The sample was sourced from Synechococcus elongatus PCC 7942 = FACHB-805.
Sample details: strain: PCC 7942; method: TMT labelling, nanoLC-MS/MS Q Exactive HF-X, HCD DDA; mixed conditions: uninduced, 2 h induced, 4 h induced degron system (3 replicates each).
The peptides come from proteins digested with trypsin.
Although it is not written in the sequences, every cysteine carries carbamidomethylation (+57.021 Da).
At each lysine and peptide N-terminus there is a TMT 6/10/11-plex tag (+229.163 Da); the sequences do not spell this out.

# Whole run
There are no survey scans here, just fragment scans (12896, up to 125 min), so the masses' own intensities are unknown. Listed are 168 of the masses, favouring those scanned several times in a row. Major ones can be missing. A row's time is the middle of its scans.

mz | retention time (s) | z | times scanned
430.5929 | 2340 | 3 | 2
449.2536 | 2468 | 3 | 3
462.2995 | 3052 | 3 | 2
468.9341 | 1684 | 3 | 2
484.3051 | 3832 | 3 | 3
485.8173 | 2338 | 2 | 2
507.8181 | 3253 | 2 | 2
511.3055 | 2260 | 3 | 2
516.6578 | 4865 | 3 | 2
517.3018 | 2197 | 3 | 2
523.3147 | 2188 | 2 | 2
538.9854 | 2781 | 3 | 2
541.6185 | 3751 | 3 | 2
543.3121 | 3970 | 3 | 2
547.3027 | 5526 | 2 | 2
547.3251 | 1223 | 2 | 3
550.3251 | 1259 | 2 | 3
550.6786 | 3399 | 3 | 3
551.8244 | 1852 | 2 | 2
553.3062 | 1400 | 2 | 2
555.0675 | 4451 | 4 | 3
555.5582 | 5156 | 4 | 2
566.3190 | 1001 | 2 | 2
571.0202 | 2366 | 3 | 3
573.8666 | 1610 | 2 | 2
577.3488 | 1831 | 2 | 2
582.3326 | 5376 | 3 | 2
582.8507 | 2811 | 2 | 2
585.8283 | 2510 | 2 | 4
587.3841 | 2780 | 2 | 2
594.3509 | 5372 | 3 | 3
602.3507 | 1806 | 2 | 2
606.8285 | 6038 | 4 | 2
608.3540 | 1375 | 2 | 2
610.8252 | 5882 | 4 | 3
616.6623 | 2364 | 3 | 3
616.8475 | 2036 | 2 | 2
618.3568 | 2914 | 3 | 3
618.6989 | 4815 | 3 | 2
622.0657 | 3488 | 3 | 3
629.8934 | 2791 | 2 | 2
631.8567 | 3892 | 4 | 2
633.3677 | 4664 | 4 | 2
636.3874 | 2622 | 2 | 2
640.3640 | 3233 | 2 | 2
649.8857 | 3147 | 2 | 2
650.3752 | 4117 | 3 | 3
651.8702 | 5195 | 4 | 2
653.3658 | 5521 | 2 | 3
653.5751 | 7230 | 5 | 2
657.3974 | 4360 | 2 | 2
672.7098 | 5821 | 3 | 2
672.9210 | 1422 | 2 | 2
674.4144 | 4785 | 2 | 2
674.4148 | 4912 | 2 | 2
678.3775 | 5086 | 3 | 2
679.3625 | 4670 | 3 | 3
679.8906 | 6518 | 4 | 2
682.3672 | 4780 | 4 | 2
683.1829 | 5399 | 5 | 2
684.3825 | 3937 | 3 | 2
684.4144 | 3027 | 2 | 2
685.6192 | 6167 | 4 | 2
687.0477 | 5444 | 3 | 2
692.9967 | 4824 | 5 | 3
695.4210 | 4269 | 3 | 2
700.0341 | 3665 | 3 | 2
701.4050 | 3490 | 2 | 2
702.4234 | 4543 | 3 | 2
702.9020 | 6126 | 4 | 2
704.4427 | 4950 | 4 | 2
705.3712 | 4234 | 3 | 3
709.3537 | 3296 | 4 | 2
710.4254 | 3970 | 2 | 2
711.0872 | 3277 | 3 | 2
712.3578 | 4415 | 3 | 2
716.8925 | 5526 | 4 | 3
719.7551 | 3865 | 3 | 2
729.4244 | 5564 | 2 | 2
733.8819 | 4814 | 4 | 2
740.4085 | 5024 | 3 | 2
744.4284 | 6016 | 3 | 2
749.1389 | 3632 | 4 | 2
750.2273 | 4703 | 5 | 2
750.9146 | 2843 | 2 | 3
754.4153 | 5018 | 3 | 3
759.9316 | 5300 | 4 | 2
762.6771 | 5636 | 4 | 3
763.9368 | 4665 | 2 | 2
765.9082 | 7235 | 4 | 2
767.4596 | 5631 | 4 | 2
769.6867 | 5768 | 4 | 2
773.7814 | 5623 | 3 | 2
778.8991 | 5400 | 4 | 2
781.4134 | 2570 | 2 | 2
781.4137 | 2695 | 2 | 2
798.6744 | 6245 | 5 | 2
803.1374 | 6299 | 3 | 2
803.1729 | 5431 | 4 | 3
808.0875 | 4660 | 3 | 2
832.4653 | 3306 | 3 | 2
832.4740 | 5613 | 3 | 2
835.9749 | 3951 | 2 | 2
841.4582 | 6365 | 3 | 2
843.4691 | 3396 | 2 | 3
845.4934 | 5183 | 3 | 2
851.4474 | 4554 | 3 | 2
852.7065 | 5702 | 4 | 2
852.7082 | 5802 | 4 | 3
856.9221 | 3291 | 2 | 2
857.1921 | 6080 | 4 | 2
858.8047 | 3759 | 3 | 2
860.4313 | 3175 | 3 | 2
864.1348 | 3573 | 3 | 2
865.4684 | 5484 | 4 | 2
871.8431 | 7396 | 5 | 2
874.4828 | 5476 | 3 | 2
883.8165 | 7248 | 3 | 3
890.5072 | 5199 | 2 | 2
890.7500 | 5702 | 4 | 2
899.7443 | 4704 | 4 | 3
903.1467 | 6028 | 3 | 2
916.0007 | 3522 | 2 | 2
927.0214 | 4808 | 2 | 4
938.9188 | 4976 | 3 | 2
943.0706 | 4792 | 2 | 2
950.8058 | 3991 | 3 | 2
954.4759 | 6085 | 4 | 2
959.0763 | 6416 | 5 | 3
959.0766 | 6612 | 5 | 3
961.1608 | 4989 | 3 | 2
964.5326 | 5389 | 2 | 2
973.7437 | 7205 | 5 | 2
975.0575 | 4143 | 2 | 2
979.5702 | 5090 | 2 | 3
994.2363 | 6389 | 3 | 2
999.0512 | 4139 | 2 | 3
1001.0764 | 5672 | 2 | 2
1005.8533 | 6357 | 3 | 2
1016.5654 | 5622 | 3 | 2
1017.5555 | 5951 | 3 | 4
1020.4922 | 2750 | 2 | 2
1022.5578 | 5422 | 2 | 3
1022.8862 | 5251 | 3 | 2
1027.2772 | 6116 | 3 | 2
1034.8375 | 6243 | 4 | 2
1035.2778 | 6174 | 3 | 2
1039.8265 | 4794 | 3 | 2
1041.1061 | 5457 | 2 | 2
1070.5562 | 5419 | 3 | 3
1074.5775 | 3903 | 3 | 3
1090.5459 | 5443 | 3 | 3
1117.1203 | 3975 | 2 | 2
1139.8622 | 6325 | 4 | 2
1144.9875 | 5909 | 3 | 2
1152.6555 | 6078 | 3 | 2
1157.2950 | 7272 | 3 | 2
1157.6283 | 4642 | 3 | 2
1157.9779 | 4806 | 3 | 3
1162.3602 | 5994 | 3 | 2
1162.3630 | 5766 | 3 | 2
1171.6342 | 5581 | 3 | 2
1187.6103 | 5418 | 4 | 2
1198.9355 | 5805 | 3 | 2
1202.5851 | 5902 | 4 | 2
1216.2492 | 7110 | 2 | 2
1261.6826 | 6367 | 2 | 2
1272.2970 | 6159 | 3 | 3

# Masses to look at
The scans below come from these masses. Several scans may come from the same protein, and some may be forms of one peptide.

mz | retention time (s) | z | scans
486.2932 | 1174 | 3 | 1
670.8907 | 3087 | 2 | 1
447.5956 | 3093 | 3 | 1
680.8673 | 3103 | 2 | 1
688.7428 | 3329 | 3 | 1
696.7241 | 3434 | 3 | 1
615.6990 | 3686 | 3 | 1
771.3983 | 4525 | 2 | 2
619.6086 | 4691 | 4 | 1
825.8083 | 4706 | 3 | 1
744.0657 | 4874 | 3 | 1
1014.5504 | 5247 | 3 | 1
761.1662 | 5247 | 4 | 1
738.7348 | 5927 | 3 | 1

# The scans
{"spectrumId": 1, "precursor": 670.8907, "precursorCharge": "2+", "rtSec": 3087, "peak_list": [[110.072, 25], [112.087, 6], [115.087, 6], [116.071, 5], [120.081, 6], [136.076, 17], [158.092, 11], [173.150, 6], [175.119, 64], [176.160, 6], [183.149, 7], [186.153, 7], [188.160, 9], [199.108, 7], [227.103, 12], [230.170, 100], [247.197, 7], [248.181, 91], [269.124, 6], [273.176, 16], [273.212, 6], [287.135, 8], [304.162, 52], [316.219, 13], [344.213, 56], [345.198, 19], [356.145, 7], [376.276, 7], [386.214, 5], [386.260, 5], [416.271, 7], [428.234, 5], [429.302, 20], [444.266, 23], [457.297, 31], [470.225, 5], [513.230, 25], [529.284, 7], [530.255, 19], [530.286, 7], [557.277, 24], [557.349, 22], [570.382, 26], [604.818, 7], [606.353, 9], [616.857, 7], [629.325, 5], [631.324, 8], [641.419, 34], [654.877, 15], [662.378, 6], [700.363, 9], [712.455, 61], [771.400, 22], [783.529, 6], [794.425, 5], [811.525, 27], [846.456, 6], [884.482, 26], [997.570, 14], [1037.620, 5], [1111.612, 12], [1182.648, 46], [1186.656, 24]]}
Call: NILAAVPEER, probability 0.99
Source protein: peptidylprolyl isomerase (Q54759)
Fragment assignments: {"y1": 175.12, "y2": 304.16, "y4": 530.26, "y5": 629.33, "y6": 700.36, "y7": 771.40, "y8": 884.48, "y9": 997.57, "b1": 344.21, "b2": 457.30, "b3": 570.38, "b4": 641.42, "b5": 712.46, "b6": 811.53, "b8": 1037.62, "y1-NH3": 158.09, "y2-NH3": 287.14, "y4-NH3": 513.23, "a1": 316.22, "a2": 429.30, "a6": 783.53, "precursor-NH3++": 662.38, "internal-PE-CO": 199.11, "internal-PE": 227.10, "internal-PEE": 356.15, "imm. R-NH3": 112.09, "whole tag": 230.17}

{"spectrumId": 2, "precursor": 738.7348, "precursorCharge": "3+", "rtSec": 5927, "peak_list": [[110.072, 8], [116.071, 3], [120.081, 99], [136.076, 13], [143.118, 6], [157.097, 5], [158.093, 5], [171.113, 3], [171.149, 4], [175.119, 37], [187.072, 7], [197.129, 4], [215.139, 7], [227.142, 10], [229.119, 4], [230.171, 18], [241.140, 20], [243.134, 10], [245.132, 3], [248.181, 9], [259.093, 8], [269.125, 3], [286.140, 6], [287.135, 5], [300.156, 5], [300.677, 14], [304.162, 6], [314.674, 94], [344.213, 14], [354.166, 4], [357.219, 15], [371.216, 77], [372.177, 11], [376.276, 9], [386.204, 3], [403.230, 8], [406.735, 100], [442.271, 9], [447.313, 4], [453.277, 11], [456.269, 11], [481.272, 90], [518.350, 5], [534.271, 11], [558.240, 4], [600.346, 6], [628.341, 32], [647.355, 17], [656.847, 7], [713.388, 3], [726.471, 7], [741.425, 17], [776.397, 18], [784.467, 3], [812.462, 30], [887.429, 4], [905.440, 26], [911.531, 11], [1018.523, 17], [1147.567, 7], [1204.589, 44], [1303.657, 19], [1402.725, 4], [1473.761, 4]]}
Call: NHFLAVVGEIEELMVER, probability 0.99
Source protein: peptidylprolyl isomerase (Q54759)
Fragment assignments: {"y1": 175.12, "y2": 304.16, "y3": 403.23, "y4": 534.27, "y5": 647.36, "y6": 776.40, "y7": 905.44, "y8": 1018.52, "y9": 1147.57, "y10": 1204.59, "y11": 1303.66, "y12": 1402.73, "y13": 1473.76, "b1": 344.21, "b2": 481.27, "b2++": 241.14, "b3": 628.34, "b3++": 314.67, "b4": 741.43, "b4++": 371.22, "b5": 812.46, "b5++": 406.74, "b6": 911.53, "b6++": 456.27, "y1-NH3": 158.09, "y2-NH3": 287.14, "y3-NH3": 386.20, "y7-H2O": 887.43, "a2": 453.28, "a3": 600.35, "a5": 784.47, "internal-AV-CO": 143.12, "internal-VG": 157.10, "internal-AV": 171.11, "internal-GE": 187.07, "internal-EI-CO": 215.14, "internal-VE": 229.12, "internal-EI": 243.13, "internal-LM": 245.13, "internal-EE": 259.09, "internal-VGE": 286.14, "internal-GEI": 300.16, "internal-EIE-H2O": 354.17, "internal-EIE": 372.18, "imm. H": 110.07, "imm. F": 120.08, "whole tag": 230.17}

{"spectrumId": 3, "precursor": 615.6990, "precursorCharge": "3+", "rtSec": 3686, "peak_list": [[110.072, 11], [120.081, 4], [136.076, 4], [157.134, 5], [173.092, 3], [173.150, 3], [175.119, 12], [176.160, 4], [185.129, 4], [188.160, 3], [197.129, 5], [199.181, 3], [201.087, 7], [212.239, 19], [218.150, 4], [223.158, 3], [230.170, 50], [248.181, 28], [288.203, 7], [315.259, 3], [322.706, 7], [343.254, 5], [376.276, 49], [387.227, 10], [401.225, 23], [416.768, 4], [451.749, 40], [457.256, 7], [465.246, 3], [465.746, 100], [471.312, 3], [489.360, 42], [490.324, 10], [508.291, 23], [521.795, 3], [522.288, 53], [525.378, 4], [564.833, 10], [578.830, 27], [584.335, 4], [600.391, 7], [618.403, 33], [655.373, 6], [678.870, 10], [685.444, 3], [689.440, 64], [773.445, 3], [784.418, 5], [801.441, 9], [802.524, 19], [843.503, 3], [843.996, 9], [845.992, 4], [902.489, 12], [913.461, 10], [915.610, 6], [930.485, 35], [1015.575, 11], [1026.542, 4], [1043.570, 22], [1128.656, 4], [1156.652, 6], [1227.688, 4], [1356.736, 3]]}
Call: RSQAEELLAELK, probability 0.99
Source protein: peptidylprolyl isomerase (Q54759)
Fragment assignments: {"y1": 376.28, "y2": 489.36, "y3": 618.40, "y4": 689.44, "y5": 802.52, "y6": 915.61, "b5": 801.44, "b5++": 401.23, "b6": 930.49, "b6++": 465.75, "b7": 1043.57, "b7++": 522.29, "b8": 1156.65, "b8++": 578.83, "b9": 1227.69, "b10": 1356.74, "b10++": 678.87, "y3-H2O": 600.39, "b3-NH3": 584.34, "b4-NH3": 655.37, "b5-NH3": 784.42, "b6-NH3": 913.46, "b7-NH3": 1026.54, "a5": 773.45, "a6": 902.49, "a7": 1015.58, "a8": 1128.66, "internal-LA-CO": 157.13, "internal-AE-CO": 173.09, "internal-LA": 185.13, "internal-AE": 201.09, "whole tag": 230.17}

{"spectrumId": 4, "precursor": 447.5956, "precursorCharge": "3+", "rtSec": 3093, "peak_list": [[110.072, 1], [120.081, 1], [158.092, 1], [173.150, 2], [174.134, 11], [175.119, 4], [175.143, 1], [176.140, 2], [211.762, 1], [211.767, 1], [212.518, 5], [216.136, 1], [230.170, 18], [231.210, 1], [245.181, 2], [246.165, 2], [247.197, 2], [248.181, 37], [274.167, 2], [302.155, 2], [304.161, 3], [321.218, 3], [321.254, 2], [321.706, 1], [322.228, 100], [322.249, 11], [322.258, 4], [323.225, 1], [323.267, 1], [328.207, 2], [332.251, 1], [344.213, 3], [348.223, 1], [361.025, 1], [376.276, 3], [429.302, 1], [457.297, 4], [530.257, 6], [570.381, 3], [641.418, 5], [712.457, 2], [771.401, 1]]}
Same neutral mass as scan 1, at another charge and at about the same time. The peaks in common include that scan's b2, b3, b4, b5, y1, y2, y4 and y7.
Call: NILAAVPEER, probability 0.90
Source protein: peptidylprolyl isomerase (Q54759)
Fragment assignments: {"y1": 175.12, "y2": 304.16, "y4": 530.26, "y7": 771.40, "b1": 344.21, "b2": 457.30, "b3": 570.38, "b4": 641.42, "b5": 712.46, "y1-NH3": 158.09, "a2": 429.30, "whole tag": 230.17}

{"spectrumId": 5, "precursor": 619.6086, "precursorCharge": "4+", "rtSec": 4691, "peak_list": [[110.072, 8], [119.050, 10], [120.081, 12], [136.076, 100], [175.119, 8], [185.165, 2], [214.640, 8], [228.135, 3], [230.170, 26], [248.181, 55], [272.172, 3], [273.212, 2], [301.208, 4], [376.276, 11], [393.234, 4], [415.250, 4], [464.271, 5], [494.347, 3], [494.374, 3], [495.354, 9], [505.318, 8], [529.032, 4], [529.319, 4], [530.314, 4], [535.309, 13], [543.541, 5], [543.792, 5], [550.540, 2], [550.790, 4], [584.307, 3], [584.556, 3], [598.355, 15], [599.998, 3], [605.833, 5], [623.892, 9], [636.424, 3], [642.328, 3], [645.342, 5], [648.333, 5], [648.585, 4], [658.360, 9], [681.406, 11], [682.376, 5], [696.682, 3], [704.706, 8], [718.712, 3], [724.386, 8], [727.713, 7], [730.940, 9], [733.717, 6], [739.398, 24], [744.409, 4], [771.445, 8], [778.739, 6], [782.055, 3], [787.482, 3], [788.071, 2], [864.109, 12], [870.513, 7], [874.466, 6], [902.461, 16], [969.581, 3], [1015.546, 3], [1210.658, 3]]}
Call: YAAFGYLVDGKDVLEK, probability 0.99
Source protein: peptidylprolyl isomerase (Q54759)
Fragment assignments: {"y1": 376.28, "y2": 505.32, "y7++": 623.89, "y8++": 681.41, "y9++": 730.94, "y10++": 787.48, "b1": 393.23, "b2": 464.27, "b3": 535.31, "b4": 682.38, "b5": 739.40, "b6": 902.46, "b7": 1015.55, "a6": 874.47, "internal-DGK": 530.31, "internal-DGKD": 645.34, "imm. F": 120.08, "imm. Y": 136.08, "whole tag": 230.17}

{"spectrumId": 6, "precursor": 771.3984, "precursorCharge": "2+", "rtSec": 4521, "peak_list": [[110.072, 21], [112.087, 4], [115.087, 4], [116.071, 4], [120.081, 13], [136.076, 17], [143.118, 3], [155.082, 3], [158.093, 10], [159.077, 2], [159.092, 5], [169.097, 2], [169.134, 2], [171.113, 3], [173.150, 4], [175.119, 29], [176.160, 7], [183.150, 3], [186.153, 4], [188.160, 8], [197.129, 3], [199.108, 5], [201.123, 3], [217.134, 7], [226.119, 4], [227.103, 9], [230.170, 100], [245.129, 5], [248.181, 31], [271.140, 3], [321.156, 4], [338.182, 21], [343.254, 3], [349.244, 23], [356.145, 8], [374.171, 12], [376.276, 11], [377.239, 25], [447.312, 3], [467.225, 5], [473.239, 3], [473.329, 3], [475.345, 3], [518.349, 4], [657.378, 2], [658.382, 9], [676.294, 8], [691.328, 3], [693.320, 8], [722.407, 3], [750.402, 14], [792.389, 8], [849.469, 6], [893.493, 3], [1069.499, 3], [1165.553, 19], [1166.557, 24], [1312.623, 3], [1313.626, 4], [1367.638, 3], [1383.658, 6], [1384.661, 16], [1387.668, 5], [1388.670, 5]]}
Call: FPFEVPEEYR, probability 0.99
Source protein: peptidylprolyl isomerase (Q54759)
Fragment assignments: {"y1": 175.12, "y2": 338.18, "y3": 467.23, "y5": 693.32, "y6": 792.39, "y9": 1165.55, "b1": 377.24, "b4": 750.40, "b5": 849.47, "y1-NH3": 158.09, "y2-NH3": 321.16, "y5-NH3": 676.29, "a1": 349.24, "a4": 722.41, "internal-PEE": 356.15, "internal-PFE": 374.17, "internal-PFEV": 473.24, "imm. R-NH3": 112.09, "imm. F": 120.08, "imm. Y": 136.08, "whole tag": 230.17, "y9 13C": 1166.56}

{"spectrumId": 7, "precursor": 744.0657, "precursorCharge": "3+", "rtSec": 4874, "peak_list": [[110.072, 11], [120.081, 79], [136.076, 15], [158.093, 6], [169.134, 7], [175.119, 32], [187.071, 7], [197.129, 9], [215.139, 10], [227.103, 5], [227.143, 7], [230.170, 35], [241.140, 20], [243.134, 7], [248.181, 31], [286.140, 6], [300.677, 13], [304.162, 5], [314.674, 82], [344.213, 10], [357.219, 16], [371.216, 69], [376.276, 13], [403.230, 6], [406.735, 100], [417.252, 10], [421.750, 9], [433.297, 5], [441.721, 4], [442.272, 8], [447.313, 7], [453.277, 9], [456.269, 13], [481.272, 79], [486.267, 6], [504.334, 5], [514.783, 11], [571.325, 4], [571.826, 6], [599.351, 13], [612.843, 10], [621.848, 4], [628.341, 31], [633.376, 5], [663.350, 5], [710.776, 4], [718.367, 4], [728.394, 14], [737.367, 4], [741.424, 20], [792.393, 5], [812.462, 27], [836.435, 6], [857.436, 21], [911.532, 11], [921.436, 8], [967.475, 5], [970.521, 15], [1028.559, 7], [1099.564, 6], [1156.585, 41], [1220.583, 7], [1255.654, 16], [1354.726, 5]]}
Relative to scan 2, this peptide measures about 15.99 Da heavier. Recurring here: that scan's b4++, b5, b5++, b6, b6++, y1, y2 and y3. Shifted by that mass: scan 2's y5 to 663.35, y6 to 792.39, y7 to 921.44, y10 to 1220.58.
Call: NHFLAVVGEIEELM[Oxidation]VER, probability 0.99
Source protein: peptidylprolyl isomerase (Q54759)
Fragment assignments: {"y1": 175.12, "y2": 304.16, "y3": 403.23, "y5": 663.35, "y6": 792.39, "y7": 921.44, "y10": 1220.58, "b1": 344.21, "b2": 481.27, "b2++": 241.14, "b3": 628.34, "b3++": 314.67, "b4": 741.42, "b4++": 371.22, "b5": 812.46, "b5++": 406.74, "b6": 911.53, "b6++": 456.27, "y1-NH3": 158.09, "y4-CH4SO": 486.27, "y5-CH4SO": 599.35, "y6-CH4SO": 728.39, "y7-CH4SO": 857.44, "y8-CH4SO": 970.52, "y9-CH4SO": 1099.56, "y10-CH4SO": 1156.59, "y11-CH4SO": 1255.65, "y12-CH4SO": 1354.73, "a2": 453.28, "internal-GE": 187.07, "internal-EI-CO": 215.14, "internal-EI": 243.13, "internal-VGE": 286.14, "imm. H": 110.07, "imm. F": 120.08, "whole tag": 230.17}

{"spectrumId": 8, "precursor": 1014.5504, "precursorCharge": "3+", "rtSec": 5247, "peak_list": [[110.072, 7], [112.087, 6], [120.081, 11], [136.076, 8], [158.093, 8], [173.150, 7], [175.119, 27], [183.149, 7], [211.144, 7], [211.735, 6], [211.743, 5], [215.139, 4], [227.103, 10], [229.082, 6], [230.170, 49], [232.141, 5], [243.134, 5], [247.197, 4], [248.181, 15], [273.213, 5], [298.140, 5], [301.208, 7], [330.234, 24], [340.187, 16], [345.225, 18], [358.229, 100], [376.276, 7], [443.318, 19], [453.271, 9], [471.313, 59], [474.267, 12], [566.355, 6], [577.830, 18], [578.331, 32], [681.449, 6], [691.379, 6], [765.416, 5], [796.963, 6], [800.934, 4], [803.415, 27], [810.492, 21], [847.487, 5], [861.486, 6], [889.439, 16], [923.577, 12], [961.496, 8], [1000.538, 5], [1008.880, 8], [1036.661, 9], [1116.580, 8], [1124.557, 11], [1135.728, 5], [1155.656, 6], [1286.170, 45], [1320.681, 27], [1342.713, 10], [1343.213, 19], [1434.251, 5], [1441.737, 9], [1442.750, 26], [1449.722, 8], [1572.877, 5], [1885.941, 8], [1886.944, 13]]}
Call: QIPLEILVEGDREPVYGSTLEELGR, probability 0.99
Source protein: peptidylprolyl isomerase (Q54759)
Fragment assignments: {"y1": 175.12, "y2": 232.14, "y3": 345.23, "y4": 474.27, "y9": 961.50, "y10": 1124.56, "y12": 1320.68, "y13": 1449.72, "y14++": 803.42, "y16++": 889.44, "y20++": 1116.58, "y23++": 1286.17, "y24++": 1342.71, "b1": 358.23, "b2": 471.31, "b4": 681.45, "b5": 810.49, "b6": 923.58, "b7": 1036.66, "b8": 1135.73, "b12++": 796.96, "b13++": 861.49, "y1-NH3": 158.09, "a1": 330.23, "a2": 443.32, "precursor-NH3+++": 1008.88, "internal-IP-CO": 183.15, "internal-IP": 211.14, "internal-TL": 215.14, "internal-EP": 227.10, "internal-LE": 243.13, "internal-PLE": 340.19, "internal-IPLE": 453.27, "internal-PLEIL": 566.36, "imm. R-NH3": 112.09, "imm. Y": 136.08, "whole tag": 230.17, "y24++ 13C": 1343.21}

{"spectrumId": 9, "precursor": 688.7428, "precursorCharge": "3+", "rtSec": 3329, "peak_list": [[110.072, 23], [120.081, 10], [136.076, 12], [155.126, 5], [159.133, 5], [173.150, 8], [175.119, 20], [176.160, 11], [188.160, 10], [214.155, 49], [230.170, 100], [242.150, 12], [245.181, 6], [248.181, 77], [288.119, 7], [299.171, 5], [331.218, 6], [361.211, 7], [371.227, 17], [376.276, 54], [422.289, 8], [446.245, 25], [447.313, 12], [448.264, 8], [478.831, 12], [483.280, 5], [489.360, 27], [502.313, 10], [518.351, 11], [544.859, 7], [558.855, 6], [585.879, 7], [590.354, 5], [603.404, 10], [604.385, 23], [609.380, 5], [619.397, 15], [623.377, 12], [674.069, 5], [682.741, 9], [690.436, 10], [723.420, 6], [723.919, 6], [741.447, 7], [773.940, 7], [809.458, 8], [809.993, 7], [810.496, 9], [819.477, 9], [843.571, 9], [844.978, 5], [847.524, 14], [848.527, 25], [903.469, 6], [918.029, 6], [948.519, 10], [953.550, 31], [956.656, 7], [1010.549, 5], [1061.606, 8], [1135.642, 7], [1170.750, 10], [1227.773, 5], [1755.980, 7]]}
Call: TDLSKLEEATAAK, probability 0.99
Source protein: peptidylprolyl isomerase (Q54759)
Fragment assignments: {"y1": 376.28, "y2": 447.31, "y3": 518.35, "y4": 619.40, "y5": 690.44, "y6": 819.48, "y7": 948.52, "y8": 1061.61, "y11++": 809.99, "b1": 331.22, "b2": 446.25, "b5++": 502.31, "b6++": 558.86, "b7++": 623.38, "b9++": 723.42, "b10++": 773.94, "b11++": 809.46, "b12++": 844.98, "precursor-H2O+++": 682.74, "whole tag": 230.17, "b9++ 13C": 723.92, "y11++ 13C": 810.50}

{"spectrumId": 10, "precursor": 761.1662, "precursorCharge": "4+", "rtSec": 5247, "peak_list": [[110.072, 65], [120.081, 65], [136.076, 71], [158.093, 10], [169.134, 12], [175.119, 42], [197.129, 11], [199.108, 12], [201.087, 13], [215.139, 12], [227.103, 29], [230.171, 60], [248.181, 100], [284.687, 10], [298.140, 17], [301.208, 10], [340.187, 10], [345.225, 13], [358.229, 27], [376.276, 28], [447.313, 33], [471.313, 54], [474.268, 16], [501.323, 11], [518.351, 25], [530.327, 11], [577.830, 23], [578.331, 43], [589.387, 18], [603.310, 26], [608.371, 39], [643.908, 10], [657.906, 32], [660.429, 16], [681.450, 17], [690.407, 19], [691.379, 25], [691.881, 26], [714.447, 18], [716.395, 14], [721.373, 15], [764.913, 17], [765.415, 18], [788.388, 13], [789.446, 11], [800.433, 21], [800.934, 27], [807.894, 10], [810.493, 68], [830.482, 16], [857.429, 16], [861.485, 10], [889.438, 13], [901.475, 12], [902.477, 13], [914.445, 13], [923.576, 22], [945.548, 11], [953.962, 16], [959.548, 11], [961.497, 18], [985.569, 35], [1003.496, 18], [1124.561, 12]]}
Same neutral mass as scan 8, at another charge and at about the same time. Recurring here: scan 8's b6, b13++, y1, y3, y4, y9, y10 and y16++.
Call: QIPLEILVEGDREPVYGSTLEELGR, probability 0.99
Source protein: peptidylprolyl isomerase (Q54759)
Fragment assignments: {"y1": 175.12, "y3": 345.23, "y4": 474.27, "y5": 603.31, "y6": 716.40, "y9": 961.50, "y10": 1124.56, "y16++": 889.44, "y17++": 953.96, "y18++": 1003.50, "b1": 358.23, "b2": 471.31, "b4": 681.45, "b5": 810.49, "b6": 923.58, "b13++": 861.49, "b15++": 959.55, "y1-NH3": 158.09, "internal-PLE": 340.19, "imm. Y": 136.08, "whole tag": 230.17}

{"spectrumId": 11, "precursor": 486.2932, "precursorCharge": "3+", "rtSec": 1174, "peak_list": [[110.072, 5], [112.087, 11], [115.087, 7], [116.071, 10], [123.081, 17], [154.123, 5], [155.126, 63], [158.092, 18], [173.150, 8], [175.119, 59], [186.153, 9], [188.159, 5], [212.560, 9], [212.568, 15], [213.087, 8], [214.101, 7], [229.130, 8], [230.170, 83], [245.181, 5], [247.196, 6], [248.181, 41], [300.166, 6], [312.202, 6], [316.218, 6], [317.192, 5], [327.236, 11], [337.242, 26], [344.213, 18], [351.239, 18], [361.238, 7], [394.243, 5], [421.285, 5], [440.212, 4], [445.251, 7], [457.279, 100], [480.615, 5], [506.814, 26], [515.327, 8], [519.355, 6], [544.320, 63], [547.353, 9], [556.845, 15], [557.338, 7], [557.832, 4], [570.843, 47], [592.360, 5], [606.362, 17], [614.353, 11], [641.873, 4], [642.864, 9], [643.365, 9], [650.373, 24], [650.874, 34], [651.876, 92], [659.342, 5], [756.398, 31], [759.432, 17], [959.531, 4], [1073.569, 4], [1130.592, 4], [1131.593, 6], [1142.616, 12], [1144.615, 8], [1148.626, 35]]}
Call: NKPDVQAAR, probability 0.99
Source protein: peptidylprolyl isomerase (Q54759)
Fragment assignments: {"y1": 175.12, "y3": 317.19, "y4": 445.25, "y5": 544.32, "y6": 659.34, "y7": 756.40, "y8++": 557.34, "b1": 344.21, "b2++": 351.24, "b4++": 457.28, "b5++": 506.81, "b6++": 570.84, "b7++": 606.36, "b8++": 641.87, "y1-NH3": 158.09, "y2-NH3": 229.13, "y3-NH3": 300.17, "a1": 316.22, "precursor-NH3+++": 480.62, "internal-PDVQ": 440.21, "imm. R-NH3": 112.09, "whole tag": 230.17}

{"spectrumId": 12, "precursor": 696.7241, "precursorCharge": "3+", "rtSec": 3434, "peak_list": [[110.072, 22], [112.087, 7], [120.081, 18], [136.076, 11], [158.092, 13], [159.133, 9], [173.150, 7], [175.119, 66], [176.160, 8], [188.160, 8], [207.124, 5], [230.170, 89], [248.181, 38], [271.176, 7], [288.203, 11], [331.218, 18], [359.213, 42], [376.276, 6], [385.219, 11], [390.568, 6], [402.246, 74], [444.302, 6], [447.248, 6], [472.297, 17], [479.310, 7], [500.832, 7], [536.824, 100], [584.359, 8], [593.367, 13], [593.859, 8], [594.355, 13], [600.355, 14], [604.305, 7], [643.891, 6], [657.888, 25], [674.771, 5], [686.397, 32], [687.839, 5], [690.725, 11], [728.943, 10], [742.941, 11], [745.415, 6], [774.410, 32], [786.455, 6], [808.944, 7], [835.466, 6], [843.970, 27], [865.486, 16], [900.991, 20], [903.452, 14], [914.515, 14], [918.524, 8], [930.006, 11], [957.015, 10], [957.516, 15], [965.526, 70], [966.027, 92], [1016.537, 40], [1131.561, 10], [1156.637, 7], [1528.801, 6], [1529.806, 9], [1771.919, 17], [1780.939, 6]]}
Call: EIQKDIEGLSDNLR, probability 0.99
Source protein: peptidylprolyl isomerase (Q54759)
Fragment assignments: {"y1": 175.12, "y2": 288.20, "y3": 402.25, "y5": 604.31, "y7": 774.41, "y8": 903.45, "y9": 1016.54, "y10": 1131.56, "y12++": 808.94, "y13++": 865.49, "b1": 359.21, "b2": 472.30, "b3": 600.36, "b4++": 479.31, "b5++": 536.82, "b6++": 593.37, "b7++": 657.89, "b8++": 686.40, "b9++": 742.94, "b10++": 786.46, "b11++": 843.97, "b12++": 900.99, "y1-NH3": 158.09, "y2-NH3": 271.18, "y3-NH3": 385.22, "b6-H2O++": 584.36, "a1": 331.22, "a2": 444.30, "precursor-H2O+++": 690.73, "imm. R-NH3": 112.09, "whole tag": 230.17}

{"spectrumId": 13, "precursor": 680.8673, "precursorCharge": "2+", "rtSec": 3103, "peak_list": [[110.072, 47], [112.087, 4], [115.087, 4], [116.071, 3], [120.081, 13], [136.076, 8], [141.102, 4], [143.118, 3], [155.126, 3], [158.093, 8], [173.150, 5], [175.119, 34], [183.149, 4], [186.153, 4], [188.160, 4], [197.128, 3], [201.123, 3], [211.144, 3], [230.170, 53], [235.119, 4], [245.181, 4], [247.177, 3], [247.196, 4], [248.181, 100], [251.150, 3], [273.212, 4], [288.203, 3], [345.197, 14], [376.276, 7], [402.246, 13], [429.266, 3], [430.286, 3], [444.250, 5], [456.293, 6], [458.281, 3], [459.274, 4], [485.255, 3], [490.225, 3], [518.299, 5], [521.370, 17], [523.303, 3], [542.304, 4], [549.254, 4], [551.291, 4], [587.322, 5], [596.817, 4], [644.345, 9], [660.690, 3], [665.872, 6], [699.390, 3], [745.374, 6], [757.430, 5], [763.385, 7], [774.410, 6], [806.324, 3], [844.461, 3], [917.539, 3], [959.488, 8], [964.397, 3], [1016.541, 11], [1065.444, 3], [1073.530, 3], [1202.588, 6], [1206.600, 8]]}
Against scan 12, the neutral mass is about 727.43 Da lighter. The peaks in common include that scan's y1, y2, y3, y7 and y9.
Call: DIEGLSDNLR, probability 0.99
Source protein: peptidylprolyl isomerase (Q54759)
Fragment assignments: {"y1": 175.12, "y2": 288.20, "y3": 402.25, "y7": 774.41, "y9": 1016.54, "b1": 345.20, "b2": 458.28, "b3": 587.32, "b4": 644.35, "b5": 757.43, "b6": 844.46, "b7": 959.49, "b8": 1073.53, "y1-NH3": 158.09, "a2": 430.29, "imm. R-NH3": 112.09, "whole tag": 230.17}

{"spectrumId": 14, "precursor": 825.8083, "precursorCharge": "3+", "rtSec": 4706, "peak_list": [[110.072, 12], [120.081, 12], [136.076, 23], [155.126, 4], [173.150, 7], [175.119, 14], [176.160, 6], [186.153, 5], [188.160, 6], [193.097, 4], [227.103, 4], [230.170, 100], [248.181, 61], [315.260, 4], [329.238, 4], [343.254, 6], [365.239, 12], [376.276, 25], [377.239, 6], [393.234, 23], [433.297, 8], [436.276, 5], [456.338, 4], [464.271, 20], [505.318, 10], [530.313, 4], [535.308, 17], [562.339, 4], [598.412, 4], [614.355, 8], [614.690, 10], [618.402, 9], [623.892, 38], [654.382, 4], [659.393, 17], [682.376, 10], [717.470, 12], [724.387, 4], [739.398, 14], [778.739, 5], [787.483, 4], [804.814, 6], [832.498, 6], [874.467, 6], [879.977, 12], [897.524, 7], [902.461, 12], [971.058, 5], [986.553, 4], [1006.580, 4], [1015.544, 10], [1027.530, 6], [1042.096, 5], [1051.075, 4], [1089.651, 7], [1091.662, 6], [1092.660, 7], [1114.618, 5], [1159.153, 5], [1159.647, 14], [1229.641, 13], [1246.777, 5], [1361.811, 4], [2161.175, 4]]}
Same neutral mass as scan 5, in a different charge state and at about the same time. Recurring here: scan 5's b4, b5, b6, b7, y1, y2, y7++ and y10++.
Call: YAAFGYLVDGKDVLEK, probability 0.99
Source protein: peptidylprolyl isomerase (Q54759)
Fragment assignments: {"y1": 376.28, "y2": 505.32, "y3": 618.40, "y4": 717.47, "y5": 832.50, "y7": 1246.78, "y7++": 623.89, "y8": 1361.81, "y10++": 787.48, "y12++": 897.52, "y13++": 971.06, "y14++": 1006.58, "y15++": 1042.10, "b1": 393.23, "b2": 464.27, "b3": 535.31, "b4": 682.38, "b5": 739.40, "b6": 902.46, "b7": 1015.54, "b8": 1114.62, "b9": 1229.64, "b12++": 879.98, "a1": 365.24, "a2": 436.28, "a4": 654.38, "a6": 874.47, "internal-DGK": 530.31, "imm. F": 120.08, "imm. Y": 136.08, "whole tag": 230.17}

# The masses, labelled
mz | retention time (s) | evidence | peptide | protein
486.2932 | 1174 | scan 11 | NKPDVQAAR | peptidylprolyl isomerase (Q54759)
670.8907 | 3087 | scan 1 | NILAAVPEER | peptidylprolyl isomerase (Q54759)
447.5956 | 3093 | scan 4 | NILAAVPEER | peptidylprolyl isomerase (Q54759)
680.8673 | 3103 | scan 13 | DIEGLSDNLR | peptidylprolyl isomerase (Q54759)
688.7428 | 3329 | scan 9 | TDLSKLEEATAAK | peptidylprolyl isomerase (Q54759)
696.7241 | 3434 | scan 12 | EIQKDIEGLSDNLR | peptidylprolyl isomerase (Q54759)
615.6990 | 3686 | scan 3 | RSQAEELLAELK | peptidylprolyl isomerase (Q54759)
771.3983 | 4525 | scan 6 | FPFEVPEEYR | peptidylprolyl isomerase (Q54759)
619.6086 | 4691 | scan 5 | YAAFGYLVDGKDVLEK | peptidylprolyl isomerase (Q54759)
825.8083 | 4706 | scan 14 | YAAFGYLVDGKDVLEK | peptidylprolyl isomerase (Q54759)
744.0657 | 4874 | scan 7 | NHFLAVVGEIEELM[Oxidation]VER | peptidylprolyl isomerase (Q54759)
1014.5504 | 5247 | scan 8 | QIPLEILVEGDREPVYGSTLEELGR | peptidylprolyl isomerase (Q54759)
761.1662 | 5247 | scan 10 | QIPLEILVEGDREPVYGSTLEELGR | peptidylprolyl isomerase (Q54759)
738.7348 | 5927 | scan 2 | NHFLAVVGEIEELMVER | peptidylprolyl isomerase (Q54759)

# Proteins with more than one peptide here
- Scans 1, 2, 3, 4, 5, 6, 7, 8, 9, 10, 11, 12, 13 and 14: 10 peptides of peptidylprolyl isomerase (Q54759). These scans cover residues 74-87, 111-181, 262-286 and 338-353 of its 376 residues.